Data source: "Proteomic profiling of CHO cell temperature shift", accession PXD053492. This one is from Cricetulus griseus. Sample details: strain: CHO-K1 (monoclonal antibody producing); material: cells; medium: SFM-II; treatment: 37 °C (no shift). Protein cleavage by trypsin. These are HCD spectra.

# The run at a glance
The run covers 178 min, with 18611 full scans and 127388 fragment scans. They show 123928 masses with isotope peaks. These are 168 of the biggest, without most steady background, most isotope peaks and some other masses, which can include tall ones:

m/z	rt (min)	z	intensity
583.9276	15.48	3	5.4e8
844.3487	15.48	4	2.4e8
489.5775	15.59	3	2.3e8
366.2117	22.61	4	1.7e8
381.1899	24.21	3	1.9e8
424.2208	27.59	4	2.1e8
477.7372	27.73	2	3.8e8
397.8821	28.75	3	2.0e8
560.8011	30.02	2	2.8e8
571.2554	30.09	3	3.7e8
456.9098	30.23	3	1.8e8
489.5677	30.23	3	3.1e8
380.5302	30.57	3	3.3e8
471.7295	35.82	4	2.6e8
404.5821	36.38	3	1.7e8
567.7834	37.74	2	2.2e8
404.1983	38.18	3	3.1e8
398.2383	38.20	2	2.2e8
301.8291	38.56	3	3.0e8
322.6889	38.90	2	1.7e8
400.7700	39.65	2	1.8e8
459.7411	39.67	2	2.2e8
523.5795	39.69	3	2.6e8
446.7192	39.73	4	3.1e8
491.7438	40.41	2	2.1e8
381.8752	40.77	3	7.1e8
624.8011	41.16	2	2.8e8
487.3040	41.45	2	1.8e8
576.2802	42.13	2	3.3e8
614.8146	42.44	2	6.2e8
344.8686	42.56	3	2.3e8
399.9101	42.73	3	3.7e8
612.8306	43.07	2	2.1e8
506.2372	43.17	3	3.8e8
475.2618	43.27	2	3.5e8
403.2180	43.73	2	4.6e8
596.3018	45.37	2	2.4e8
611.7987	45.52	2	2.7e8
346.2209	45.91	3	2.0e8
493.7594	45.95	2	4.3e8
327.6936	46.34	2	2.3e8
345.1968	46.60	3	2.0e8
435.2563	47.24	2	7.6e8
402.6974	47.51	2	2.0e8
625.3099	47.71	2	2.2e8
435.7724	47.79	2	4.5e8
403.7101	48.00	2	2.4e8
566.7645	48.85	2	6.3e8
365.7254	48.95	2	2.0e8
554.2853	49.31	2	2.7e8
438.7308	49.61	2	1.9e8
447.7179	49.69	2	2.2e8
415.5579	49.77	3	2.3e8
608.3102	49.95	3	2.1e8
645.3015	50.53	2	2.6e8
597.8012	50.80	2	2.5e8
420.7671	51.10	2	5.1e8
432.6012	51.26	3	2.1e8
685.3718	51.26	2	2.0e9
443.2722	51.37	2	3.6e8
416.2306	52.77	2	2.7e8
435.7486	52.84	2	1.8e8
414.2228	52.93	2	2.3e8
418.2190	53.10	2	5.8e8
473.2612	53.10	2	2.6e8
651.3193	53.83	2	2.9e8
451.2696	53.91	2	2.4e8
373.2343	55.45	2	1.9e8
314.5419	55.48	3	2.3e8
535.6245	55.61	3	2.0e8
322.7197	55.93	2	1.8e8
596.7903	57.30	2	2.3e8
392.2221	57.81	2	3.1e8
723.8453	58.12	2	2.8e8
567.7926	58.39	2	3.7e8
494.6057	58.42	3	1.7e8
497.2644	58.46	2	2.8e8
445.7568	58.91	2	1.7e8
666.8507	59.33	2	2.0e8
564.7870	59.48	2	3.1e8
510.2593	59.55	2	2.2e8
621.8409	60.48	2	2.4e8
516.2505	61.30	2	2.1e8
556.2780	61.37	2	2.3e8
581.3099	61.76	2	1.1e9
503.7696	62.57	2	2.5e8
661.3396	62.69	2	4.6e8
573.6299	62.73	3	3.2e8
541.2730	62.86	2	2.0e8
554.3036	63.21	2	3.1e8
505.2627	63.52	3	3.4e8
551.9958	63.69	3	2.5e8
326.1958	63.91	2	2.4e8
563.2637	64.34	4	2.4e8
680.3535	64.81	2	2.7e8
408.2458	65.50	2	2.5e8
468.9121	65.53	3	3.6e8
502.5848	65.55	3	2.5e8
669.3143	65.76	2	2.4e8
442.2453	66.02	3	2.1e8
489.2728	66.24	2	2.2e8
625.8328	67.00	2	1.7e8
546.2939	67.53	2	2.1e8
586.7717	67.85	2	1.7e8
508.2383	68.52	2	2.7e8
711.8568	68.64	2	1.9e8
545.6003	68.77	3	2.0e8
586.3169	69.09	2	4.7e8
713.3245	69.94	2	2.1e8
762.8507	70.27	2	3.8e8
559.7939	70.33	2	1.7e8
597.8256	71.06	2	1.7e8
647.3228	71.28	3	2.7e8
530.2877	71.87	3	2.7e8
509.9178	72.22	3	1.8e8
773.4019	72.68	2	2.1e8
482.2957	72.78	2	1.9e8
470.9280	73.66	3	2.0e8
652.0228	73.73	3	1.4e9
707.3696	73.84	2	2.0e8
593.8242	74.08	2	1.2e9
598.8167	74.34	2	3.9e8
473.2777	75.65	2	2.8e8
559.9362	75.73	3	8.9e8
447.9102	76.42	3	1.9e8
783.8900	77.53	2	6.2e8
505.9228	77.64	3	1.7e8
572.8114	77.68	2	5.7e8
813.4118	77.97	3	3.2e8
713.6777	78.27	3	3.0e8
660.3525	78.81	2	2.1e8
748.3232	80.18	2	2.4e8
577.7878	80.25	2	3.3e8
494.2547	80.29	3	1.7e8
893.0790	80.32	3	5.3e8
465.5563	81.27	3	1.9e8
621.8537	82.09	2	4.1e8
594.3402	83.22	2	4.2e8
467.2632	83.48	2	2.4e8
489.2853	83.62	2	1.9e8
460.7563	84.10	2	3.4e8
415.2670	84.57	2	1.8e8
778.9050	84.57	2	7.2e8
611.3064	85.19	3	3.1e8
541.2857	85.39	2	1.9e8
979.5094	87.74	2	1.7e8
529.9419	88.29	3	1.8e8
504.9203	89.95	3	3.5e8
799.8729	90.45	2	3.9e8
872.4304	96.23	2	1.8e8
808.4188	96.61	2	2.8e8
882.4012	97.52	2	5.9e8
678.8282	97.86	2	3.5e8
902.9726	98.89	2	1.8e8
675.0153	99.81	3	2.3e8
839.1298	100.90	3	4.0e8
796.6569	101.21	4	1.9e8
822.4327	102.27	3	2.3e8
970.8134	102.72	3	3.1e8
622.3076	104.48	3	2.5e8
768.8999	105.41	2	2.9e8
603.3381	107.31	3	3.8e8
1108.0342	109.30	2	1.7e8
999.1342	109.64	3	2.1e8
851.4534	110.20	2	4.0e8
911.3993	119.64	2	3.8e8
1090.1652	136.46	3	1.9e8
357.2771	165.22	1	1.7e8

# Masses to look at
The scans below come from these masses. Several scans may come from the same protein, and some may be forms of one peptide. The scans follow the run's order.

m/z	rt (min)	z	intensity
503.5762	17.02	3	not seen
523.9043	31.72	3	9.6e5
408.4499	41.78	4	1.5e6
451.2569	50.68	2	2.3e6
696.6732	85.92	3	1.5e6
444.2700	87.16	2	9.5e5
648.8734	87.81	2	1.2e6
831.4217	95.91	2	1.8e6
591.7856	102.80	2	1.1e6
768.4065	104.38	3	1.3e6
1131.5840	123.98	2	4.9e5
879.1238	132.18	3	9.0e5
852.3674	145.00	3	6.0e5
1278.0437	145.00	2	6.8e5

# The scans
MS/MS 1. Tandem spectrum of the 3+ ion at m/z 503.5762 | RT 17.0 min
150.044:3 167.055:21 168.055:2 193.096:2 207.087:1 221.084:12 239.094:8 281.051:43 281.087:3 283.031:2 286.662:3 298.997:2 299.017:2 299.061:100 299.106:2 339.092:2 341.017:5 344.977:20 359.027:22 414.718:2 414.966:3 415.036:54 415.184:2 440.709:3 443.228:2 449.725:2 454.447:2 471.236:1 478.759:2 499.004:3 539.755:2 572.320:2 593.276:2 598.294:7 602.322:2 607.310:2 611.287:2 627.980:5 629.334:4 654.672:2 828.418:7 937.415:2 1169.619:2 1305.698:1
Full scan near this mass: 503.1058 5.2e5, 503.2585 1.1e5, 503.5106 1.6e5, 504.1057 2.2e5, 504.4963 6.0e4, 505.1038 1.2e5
Possible identities:
* HRESTPGDGPSVNR (60%)
* another sequence or form (40%)
Assigned peaks: 286.662 -> y5^2, 440.709 -> y9-18^2, 449.725 -> y9^2, 572.320 -> y5, 593.276 -> b5-18, 611.287 -> b5, 629.334 -> y6, 937.415 -> b9

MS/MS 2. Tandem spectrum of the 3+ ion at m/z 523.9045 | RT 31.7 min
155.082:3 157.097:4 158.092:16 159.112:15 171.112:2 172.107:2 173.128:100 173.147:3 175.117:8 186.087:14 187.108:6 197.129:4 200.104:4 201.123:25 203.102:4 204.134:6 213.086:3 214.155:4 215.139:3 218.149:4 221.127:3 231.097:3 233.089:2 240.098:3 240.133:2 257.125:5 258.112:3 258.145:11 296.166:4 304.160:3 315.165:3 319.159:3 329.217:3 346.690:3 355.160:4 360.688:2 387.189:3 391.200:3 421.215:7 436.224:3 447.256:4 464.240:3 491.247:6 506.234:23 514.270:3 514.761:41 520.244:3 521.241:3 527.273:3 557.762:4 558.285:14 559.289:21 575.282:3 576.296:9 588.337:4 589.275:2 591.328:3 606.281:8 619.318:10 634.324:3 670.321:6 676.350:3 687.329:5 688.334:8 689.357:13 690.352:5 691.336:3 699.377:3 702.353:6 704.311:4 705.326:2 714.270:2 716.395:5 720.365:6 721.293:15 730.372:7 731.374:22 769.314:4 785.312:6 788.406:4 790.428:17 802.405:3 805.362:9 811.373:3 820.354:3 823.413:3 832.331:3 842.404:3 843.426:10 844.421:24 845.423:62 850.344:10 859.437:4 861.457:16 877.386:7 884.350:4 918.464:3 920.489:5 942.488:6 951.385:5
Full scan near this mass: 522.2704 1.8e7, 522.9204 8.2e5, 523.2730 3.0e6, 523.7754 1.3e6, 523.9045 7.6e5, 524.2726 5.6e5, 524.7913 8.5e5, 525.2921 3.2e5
Possible identities:
* GRYEITEDDSQEK (90%)
Assigned peaks: 258.145 -> y2-18, 360.688 -> b6^2, 387.189 -> y3-17, 491.247 -> y4, 506.234 -> b4, 591.328 -> a5, 606.281 -> y5, 619.318 -> b5, 702.353 -> b6-18, 720.365 -> b6, 721.293 -> y6, 832.331 -> y7-18, 850.344 -> y7, 951.385 -> y8

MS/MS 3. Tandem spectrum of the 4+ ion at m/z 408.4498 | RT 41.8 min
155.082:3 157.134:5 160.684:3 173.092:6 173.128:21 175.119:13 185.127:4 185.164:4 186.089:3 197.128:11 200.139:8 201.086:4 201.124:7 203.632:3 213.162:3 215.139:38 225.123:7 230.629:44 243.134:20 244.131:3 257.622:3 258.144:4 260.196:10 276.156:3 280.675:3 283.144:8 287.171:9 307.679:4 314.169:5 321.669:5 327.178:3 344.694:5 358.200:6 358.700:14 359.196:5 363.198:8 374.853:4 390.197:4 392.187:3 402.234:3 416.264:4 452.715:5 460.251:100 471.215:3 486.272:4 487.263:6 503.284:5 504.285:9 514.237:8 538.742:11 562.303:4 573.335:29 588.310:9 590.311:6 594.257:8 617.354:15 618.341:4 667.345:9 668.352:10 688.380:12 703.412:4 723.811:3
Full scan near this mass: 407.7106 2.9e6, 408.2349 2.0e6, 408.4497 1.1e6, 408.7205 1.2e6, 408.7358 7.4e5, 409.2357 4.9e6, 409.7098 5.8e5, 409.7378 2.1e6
Possible identities:
* LAELQGDFDKHSDR (90%)
Assigned peaks: 157.134 -> a2, 175.119 -> y1, 185.127 -> b2, 257.622 -> y4^2, 314.169 -> b3, 321.669 -> y5^2, 452.715 -> y7^2, 514.237 -> y4, 538.742 -> y9^2, 594.257 -> y10-17^2

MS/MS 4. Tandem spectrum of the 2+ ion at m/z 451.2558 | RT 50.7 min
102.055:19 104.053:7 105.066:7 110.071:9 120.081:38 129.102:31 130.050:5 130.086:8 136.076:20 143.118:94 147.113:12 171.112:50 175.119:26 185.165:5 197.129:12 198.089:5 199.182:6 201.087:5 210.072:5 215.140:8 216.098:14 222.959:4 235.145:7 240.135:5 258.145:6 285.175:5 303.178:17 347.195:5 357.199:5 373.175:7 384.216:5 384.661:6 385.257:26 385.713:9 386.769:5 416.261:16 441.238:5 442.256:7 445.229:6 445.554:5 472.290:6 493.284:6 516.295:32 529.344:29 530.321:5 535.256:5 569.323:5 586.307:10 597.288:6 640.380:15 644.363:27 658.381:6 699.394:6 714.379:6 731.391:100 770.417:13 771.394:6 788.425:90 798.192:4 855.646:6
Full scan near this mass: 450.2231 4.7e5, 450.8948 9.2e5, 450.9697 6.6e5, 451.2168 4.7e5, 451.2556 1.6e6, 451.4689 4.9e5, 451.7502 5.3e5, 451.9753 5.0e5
Possible identities:
* LGSDLIQR (99%)
Assigned peaks: 143.118 -> a2, 171.112 -> b2, 175.119 -> y1, 240.135 -> b3-18, 258.145 -> b3, 303.178 -> y2, 357.199 -> y6-18^2, 373.175 -> b4, 385.713 -> y7-18^2, 416.261 -> y3, 442.256 -> precursor-18^2, 529.344 -> y4, 714.379 -> y6-17, 770.417 -> y7-18, 771.394 -> y7-17, 788.425 -> y7

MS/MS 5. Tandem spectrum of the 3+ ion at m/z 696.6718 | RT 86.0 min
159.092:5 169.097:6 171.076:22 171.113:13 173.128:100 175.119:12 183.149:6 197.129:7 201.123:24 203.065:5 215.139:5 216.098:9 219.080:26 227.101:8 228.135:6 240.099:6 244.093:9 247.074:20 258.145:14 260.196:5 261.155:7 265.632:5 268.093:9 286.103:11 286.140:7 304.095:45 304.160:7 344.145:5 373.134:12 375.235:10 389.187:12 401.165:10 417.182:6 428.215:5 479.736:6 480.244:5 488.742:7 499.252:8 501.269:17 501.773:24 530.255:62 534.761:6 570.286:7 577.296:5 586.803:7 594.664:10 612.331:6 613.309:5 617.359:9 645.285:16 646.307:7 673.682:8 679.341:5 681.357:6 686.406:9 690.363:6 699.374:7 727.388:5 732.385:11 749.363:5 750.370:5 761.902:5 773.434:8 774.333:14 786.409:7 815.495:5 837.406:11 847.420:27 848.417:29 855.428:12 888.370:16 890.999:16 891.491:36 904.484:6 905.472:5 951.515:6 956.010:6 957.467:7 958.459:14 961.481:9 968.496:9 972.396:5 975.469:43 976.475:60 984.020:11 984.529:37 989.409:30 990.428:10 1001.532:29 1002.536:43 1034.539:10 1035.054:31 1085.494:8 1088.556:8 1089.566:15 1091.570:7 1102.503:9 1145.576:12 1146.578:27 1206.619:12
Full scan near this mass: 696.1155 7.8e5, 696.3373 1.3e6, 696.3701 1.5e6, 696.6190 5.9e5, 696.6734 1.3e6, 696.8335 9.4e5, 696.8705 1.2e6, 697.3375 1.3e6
Possible identities:
* AAVQELSSSILTNEDPEER (99%)
Assigned peaks: 175.119 -> y1, 265.632 -> y4^2, 304.160 -> y2, 499.252 -> b5, 530.255 -> y4, 612.331 -> b6, 645.285 -> y5, 681.357 -> b7-18, 699.374 -> b7, 774.333 -> y6, 786.409 -> b8, 855.428 -> b9-18, 888.370 -> y7, 968.496 -> b10-18, 972.396 -> y8-17, 989.409 -> y8, 1085.494 -> y9-17, 1102.503 -> y9
Another precursor seems to contribute: DMGIQDDELSLR [z=2] - 247.074 -> b2, 304.095 -> b3, 375.235 -> y3, 417.182 -> b4, 617.359 -> y5, 732.385 -> y6, 847.420 -> y7, 975.469 -> y8, 1088.556 -> y9, 1145.576 -> y10

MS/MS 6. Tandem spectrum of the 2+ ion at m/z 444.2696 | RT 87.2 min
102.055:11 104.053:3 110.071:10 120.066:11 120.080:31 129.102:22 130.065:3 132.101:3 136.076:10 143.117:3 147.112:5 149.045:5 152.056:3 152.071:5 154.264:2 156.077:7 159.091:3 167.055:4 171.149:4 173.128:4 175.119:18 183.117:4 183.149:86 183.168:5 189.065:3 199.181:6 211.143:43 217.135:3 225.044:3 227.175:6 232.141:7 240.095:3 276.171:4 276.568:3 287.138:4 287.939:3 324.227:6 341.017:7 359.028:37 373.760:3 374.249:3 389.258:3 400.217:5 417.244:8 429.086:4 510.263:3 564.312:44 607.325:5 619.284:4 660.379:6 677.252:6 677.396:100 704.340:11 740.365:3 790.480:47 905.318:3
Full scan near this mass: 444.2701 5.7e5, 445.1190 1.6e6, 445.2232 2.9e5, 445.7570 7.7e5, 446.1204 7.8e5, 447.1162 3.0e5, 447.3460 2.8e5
Possible identities:
* PLLFLER (99%)
Assigned peaks: 102.055 -> imm E, 120.080 -> imm F, 175.119 -> y1, 183.149 -> a2, 199.181 -> internal-LL-28, 211.143 -> b2, 227.175 -> internal-LL, 287.138 -> y2-17, 324.227 -> b3, 400.217 -> y3-17, 417.244 -> y3, 564.312 -> y4, 677.396 -> y5, 790.480 -> y6

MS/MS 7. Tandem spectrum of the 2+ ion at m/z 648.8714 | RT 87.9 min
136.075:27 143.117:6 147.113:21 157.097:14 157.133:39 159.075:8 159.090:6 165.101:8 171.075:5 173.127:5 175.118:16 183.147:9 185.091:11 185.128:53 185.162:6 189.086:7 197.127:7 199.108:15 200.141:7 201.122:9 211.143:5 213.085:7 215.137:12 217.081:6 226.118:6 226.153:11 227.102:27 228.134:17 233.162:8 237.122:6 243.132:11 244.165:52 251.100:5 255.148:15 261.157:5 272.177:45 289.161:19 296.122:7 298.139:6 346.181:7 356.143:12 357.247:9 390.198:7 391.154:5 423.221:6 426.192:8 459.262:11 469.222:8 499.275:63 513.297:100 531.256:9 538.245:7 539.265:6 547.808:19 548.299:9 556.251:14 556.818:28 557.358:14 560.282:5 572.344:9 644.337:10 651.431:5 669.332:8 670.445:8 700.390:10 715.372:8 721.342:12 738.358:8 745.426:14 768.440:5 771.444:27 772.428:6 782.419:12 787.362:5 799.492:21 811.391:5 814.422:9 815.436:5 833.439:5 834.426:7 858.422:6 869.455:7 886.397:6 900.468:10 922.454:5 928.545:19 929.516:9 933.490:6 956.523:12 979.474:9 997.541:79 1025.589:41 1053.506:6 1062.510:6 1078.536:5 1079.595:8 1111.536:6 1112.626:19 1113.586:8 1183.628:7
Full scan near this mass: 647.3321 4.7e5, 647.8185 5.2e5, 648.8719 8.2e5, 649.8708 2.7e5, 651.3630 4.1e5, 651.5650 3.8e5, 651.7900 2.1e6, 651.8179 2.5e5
Possible identities:
* LASPEEISLLPK (99%)
Assigned peaks: 147.113 -> y1, 157.133 -> a2, 185.128 -> b2, 226.153 -> y2-18, 244.165 -> y2, 356.143 -> internal-PEE, 357.247 -> y3, 513.297 -> y9^2, 547.808 -> y10-18^2, 548.299 -> y10-17^2, 556.818 -> y10^2, 557.358 -> y5, 670.445 -> y6, 799.492 -> y7, 928.545 -> y8, 1025.589 -> y9, 1112.626 -> y10

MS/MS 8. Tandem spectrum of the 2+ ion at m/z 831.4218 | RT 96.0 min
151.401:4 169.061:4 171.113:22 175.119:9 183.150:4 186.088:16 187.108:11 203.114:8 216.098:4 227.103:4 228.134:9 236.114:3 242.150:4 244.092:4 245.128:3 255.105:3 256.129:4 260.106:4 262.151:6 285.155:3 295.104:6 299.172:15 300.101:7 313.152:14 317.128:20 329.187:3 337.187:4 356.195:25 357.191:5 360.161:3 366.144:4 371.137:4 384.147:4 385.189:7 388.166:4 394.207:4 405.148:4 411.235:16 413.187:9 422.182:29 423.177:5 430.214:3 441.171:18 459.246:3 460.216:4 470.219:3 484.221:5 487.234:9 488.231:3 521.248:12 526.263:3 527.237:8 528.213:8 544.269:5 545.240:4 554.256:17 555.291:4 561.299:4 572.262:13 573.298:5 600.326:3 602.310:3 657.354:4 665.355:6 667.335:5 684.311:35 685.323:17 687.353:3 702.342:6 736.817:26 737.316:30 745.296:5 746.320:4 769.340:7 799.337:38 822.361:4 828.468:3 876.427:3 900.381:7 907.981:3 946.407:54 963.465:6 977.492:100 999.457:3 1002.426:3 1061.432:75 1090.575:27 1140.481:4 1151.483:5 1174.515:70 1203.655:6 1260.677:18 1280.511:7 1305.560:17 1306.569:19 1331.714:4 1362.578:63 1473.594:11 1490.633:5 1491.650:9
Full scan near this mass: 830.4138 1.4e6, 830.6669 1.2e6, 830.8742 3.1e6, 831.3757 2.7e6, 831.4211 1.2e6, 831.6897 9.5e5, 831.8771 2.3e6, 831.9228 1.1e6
Possible identities:
* EGGSAGLIPSQFLEEK (90%)
Assigned peaks: 169.061 -> b2-18, 216.098 -> a3, 242.150 -> internal-AGL, 244.092 -> b3, 313.152 -> internal-PSQ, 384.147 -> b5-18, 388.166 -> y3-17, 441.171 -> b6-18, 460.216 -> internal-PSQF, 544.269 -> a7, 554.256 -> b7-18, 572.262 -> b7, 573.298 -> internal-PSQFL, 657.354 -> y12-18^2, 665.355 -> y5, 667.335 -> b8-18, 702.342 -> internal-PSQFLE, 977.492 -> y8, 1090.575 -> y9, 1203.655 -> y10, 1260.677 -> y11, 1331.714 -> y12
Another precursor seems to contribute: AVQGMLDFDYVC[+57.0215]SR [z=2] - 171.113 -> b2, 175.119 -> y1, 262.151 -> y2, 299.172 -> b3, 422.182 -> y3, 487.234 -> b5, 521.248 -> y4, 684.311 -> y5, 799.337 -> y6, 946.407 -> y7, 1061.432 -> y8, 1174.515 -> y9, 1305.560 -> y10, 1362.578 -> y11, 1490.633 -> y12

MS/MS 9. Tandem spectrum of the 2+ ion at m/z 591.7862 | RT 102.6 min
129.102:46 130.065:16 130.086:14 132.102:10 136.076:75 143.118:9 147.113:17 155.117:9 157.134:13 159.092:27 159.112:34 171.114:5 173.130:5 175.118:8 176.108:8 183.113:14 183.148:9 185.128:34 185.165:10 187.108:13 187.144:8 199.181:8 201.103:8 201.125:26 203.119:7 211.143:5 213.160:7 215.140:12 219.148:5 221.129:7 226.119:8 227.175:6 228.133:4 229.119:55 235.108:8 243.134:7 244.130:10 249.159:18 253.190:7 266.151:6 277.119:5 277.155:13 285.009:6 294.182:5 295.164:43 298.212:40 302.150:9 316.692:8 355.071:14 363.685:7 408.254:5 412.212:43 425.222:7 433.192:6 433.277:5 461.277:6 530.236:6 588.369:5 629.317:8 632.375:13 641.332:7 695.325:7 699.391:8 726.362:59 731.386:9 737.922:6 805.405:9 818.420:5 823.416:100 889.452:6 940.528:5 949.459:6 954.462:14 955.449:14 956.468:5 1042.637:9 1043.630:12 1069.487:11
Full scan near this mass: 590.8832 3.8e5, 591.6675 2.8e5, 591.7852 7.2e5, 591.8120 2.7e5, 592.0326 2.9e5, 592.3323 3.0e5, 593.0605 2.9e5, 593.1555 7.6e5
Possible identities:
* LDMPPGFMFK (99%)
Assigned peaks: 129.102 -> y1-18, 130.086 -> y1-17, 147.113 -> y1, 201.125 -> a2, 229.119 -> b2, 277.155 -> y2-17, 294.182 -> y2, 302.150 -> internal-PGF, 363.685 -> y6^2, 412.212 -> y7^2, 425.222 -> y3, 433.192 -> internal-PGFM, 629.317 -> y5, 726.362 -> y6, 823.416 -> y7, 954.462 -> y8, 1069.487 -> y9

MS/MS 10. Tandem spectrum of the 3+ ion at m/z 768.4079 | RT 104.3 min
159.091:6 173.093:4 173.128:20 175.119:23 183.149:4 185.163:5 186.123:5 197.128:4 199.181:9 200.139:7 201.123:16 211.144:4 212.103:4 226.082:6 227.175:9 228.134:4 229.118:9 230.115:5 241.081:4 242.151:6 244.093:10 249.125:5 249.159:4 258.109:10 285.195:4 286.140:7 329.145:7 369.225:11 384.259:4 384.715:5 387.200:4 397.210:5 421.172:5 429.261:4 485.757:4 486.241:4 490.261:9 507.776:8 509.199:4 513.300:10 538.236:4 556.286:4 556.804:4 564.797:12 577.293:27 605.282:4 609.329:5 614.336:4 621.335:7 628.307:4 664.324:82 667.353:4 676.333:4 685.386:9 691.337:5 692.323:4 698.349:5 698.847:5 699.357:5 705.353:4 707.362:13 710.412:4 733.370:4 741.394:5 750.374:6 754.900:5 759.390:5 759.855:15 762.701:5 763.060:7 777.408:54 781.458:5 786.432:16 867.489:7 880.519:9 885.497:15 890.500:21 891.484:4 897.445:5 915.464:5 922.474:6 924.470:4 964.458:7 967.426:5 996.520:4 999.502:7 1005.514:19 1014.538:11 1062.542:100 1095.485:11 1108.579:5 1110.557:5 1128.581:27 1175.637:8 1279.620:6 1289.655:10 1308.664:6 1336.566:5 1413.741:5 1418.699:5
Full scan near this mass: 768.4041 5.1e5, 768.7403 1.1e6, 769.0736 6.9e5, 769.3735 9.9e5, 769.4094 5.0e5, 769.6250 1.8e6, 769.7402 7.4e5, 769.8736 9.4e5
Possible identities:
* VGKVETATVENIGDLLSSSIDR (99%)
Assigned peaks: 173.093 -> internal-TA, 173.128 -> internal-TV-28, 175.119 -> y1, 186.123 -> internal-GK, 199.181 -> internal-LL-28, 200.139 -> internal-NI-28, 201.123 -> internal-TV, 226.082 -> internal-EN-18, 227.175 -> internal-LL, 228.134 -> internal-NI, 229.118 -> internal-VE, 244.093 -> internal-EN, 285.195 -> b3, 286.140 -> internal-IGD, 384.259 -> b4, 384.715 -> b8-18^2, 490.261 -> y4, 507.776 -> b10^2, 513.300 -> b5, 556.286 -> b11-17^2, 564.797 -> b11^2, 577.293 -> y5, 621.335 -> b12^2, 664.324 -> y6, 685.386 -> b7, 698.349 -> b14-18^2, 698.847 -> b14-17^2, 707.362 -> b14^2, 750.374 -> y14-18^2, 754.900 -> b15-18^2, 759.390 -> y14^2, 777.408 -> y7, 786.432 -> b8, 867.489 -> b9-18, 885.497 -> b9, 890.500 -> y8, 996.520 -> b10-18, 1005.514 -> y9, 1014.538 -> b10, 1062.542 -> y10, 1110.557 -> b11-18, 1128.581 -> b11, 1175.637 -> y11, 1289.655 -> y12, 1413.741 -> b14, 1418.699 -> y13

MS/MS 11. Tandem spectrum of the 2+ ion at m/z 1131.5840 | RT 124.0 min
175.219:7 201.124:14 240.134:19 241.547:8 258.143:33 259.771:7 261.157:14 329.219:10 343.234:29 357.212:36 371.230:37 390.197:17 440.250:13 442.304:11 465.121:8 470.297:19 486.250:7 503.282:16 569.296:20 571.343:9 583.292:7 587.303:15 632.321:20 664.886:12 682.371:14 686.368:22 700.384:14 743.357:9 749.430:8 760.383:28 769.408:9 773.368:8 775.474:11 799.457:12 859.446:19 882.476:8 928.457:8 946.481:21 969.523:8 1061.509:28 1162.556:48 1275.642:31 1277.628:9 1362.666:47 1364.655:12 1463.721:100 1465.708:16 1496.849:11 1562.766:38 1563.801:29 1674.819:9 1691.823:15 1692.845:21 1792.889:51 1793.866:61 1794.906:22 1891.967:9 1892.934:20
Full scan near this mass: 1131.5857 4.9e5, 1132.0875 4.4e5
Possible identities:
* ISGLVTEVTSLTDSVQELENK (99%)
Assigned peaks: 201.124 -> b2, 240.134 -> b3-18, 258.143 -> b3, 261.157 -> y2, 343.234 -> a4, 357.212 -> internal-SGLV, 371.230 -> b4, 390.197 -> y3, 442.304 -> a5, 470.297 -> b5, 486.250 -> y4-17, 503.282 -> y4, 571.343 -> b6, 632.321 -> y5, 682.371 -> b7-18, 700.384 -> b7, 743.357 -> y6-17, 760.383 -> y6, 799.457 -> b8, 859.446 -> y7, 882.476 -> b9-18, 928.457 -> y8-18, 946.481 -> y8, 969.523 -> b10-18, 1061.509 -> y9, 1162.556 -> y10, 1275.642 -> y11, 1362.666 -> y12, 1463.721 -> y13, 1562.766 -> y14, 1674.819 -> y15-17, 1691.823 -> y15, 1792.889 -> y16, 1891.967 -> y17

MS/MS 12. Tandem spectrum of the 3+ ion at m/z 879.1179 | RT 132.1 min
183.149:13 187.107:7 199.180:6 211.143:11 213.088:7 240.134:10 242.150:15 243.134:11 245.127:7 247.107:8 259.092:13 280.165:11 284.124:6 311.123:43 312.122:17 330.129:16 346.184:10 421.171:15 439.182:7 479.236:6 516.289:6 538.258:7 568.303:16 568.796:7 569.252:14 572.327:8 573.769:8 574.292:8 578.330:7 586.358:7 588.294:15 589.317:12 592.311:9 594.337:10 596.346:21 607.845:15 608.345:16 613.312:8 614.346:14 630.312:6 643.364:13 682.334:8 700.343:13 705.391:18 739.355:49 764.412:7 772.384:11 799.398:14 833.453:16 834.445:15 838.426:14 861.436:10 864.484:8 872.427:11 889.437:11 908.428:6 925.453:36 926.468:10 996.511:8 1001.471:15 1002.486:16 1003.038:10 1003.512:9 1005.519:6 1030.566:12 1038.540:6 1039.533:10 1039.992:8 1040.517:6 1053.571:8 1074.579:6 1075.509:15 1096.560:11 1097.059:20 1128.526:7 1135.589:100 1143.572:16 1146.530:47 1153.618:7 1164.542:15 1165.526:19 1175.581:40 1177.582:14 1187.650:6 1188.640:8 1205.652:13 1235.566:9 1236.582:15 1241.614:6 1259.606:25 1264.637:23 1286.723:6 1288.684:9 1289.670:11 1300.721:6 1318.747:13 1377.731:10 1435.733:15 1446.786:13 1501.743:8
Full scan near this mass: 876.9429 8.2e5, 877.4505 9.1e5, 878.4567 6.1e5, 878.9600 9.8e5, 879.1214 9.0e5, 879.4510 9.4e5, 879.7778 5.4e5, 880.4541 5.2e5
Possible identities:
* EEALSTGGLDLIFLPGLGFDKDGNR as its M+1 isotope (90%)
Assigned peaks: 259.092 -> b2, 312.122 -> b3-18, 330.129 -> b3, 346.184 -> y3, 588.294 -> y11^2, 589.317 -> y5, 908.428 -> y8, 1003.512 -> y9-18, 1096.560 -> y21^2, 1097.059 -> y21^2 isotope, 1175.581 -> y11, 1188.640 -> y23^2, 1288.684 -> y12, 1435.733 -> y13

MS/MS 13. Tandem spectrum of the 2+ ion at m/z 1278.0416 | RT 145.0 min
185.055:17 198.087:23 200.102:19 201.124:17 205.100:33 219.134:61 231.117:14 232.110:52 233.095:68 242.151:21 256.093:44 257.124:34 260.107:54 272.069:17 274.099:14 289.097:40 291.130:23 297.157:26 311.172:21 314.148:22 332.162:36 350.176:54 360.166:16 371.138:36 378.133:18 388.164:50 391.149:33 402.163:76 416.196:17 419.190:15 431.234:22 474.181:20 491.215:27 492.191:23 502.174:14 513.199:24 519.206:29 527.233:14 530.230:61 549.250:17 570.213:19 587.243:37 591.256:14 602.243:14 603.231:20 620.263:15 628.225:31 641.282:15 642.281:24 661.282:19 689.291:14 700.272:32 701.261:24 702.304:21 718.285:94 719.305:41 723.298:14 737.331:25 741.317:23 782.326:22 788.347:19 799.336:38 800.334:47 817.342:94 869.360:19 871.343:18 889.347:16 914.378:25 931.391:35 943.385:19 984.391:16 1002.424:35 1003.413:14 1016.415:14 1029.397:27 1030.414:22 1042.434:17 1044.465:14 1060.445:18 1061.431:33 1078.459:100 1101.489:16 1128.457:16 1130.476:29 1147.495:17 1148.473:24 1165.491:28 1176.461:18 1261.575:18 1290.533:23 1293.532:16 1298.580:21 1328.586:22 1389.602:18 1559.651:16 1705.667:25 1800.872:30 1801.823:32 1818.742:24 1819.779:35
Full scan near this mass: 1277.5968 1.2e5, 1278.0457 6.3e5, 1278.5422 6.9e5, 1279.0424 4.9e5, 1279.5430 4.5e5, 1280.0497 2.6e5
Possible identities:
* DSAQQGMVNFSYDDFIQC[+57.0215]VMTV (99%)
Assigned peaks: 185.055 -> b2-18, 200.102 -> internal-AQ, 201.124 -> y2-18, 205.100 -> internal-MT-28, 219.134 -> y2, 231.117 -> internal-MV, 232.110 -> internal-C[+57.0215]V-28, 233.095 -> internal-MT, 242.151 -> internal-IQ, 256.093 -> b3-18, 257.124 -> internal-QQ, 260.107 -> internal-C[+57.0215]V, 274.099 -> b3, 289.097 -> internal-QC[+57.0215], 332.162 -> y3-18, 350.176 -> y3, 388.164 -> internal-QC[+57.0215]V, 391.149 -> internal-C[+57.0215]VM, 402.163 -> b4, 416.196 -> internal-QGMV, 431.234 -> y4-18, 491.215 -> internal-DDFI, 492.191 -> internal-C[+57.0215]VMT, 513.199 -> b5-17, 519.206 -> internal-QC[+57.0215]VM, 530.230 -> b5, 549.250 -> internal-FIQC[+57.0215], 570.213 -> b6-17, 587.243 -> b6, 591.256 -> y5-18, 700.272 -> b7-18, 701.261 -> b7-17, 718.285 -> b7, 737.331 -> y6, 799.336 -> b8-18, 800.334 -> b8-17, 817.342 -> b8, 914.378 -> b9-17, 931.391 -> b9, 1060.445 -> b10-18, 1061.431 -> b10-17, 1078.459 -> b10, 1147.495 -> b11-18, 1148.473 -> b11-17, 1165.491 -> b11, 1705.667 -> b15, 1818.742 -> b16, 1819.779 -> y15-18

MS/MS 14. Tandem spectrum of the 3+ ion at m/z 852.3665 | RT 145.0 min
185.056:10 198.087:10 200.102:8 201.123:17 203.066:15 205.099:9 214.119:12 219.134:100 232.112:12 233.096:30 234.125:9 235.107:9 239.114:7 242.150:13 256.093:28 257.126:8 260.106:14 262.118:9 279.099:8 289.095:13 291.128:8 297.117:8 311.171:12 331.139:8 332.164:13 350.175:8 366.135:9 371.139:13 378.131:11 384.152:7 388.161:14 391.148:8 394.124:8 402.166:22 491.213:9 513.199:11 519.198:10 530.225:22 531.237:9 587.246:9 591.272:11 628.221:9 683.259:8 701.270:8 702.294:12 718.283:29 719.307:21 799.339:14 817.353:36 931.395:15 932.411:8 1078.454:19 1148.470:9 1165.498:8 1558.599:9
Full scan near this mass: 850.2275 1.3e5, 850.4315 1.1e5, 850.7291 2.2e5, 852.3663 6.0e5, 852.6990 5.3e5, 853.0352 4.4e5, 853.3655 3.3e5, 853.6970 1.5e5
Same neutral mass as scan 13, in a different charge state and at about the same time. Recurring here: that scan's b6, b7, b8, b9, b10, b11, y2 and y3.
Possible identities:
* DSAQQGMVNFSYDDFIQC[+57.0215]VMTV (99%)
Assigned peaks: 185.056 -> b2-18, 200.102 -> internal-AQ, 201.123 -> y2-18, 203.066 -> b2, 205.099 -> internal-MT-28, 214.119 -> internal-VN, 219.134 -> y2, 232.112 -> internal-C[+57.0215]V-28, 233.096 -> internal-MT, 234.125 -> internal-NF-28, 235.107 -> internal-FS, 242.150 -> internal-IQ, 256.093 -> b3-18, 257.126 -> internal-QQ, 260.106 -> internal-C[+57.0215]V, 262.118 -> internal-NF, 279.099 -> internal-YD, 289.095 -> internal-QC[+57.0215], 332.164 -> y3-18, 350.175 -> y3, 378.131 -> internal-DDF, 384.152 -> b4-18, 391.148 -> internal-C[+57.0215]VM, 394.124 -> internal-YDD, 402.166 -> b4, 491.213 -> internal-DDFI, 513.199 -> b5-17, 530.225 -> b5, 587.246 -> b6, 718.283 -> b7, 799.339 -> b8-18, 817.353 -> b8, 931.395 -> b9, 1078.454 -> b10, 1148.470 -> b11-17, 1165.498 -> b11, 1558.599 -> b14

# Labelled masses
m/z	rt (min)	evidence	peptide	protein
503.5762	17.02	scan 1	HRESTPGDGPSVNR (uncertain)	Ubap2, if the peptide is right
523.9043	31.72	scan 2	GRYEITEDDSQEK	GRAM domain-containing protein 3 (G3H1B1)
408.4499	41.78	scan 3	LAELQGDFDKHSDR	Ikbip
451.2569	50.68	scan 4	LGSDLIQR	Ikbip
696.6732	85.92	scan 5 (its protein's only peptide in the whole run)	AAVQELSSSILTNEDPEER	Psen1 (rests on one peptide)
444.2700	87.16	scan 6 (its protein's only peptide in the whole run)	PLLFLER	Amfr (rests on one peptide)
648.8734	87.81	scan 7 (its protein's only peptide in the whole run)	LASPEEISLLPK	Mthfs (rests on one peptide)
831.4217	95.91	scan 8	EGGSAGLIPSQFLEEK	Pals2
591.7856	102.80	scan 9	LDMPPGFMFK	Bin1
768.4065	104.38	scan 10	VGKVETATVENIGDLLSSSIDR	Ikbip
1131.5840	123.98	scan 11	ISGLVTEVTSLTDSVQELENK	Ikbip
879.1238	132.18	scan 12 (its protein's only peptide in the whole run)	EEALSTGGLDLIFLPGLGFDKDGNR as its M+1 isotope	Mthfs (rests on one peptide)
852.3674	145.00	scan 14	DSAQQGMVNFSYDDFIQC[+57.0215]VMTV	SRI
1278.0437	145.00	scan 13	DSAQQGMVNFSYDDFIQC[+57.0215]VMTV	SRI

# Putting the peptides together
- Scans 3, 4, 10 and 11: 4 peptides of IKBKB interacting protein (Ikbip, A0A8C2QIP6). These scans cover residues 179-221, 243-256 and 305-312 of its 345 residues.
- Scans 7 and 12: 2 peptides of 5-formyltetrahydrofolate cyclo-ligase (Mthfs, G3GTB3). These scans cover residues 95-106 and 121-145 of its 203 residues.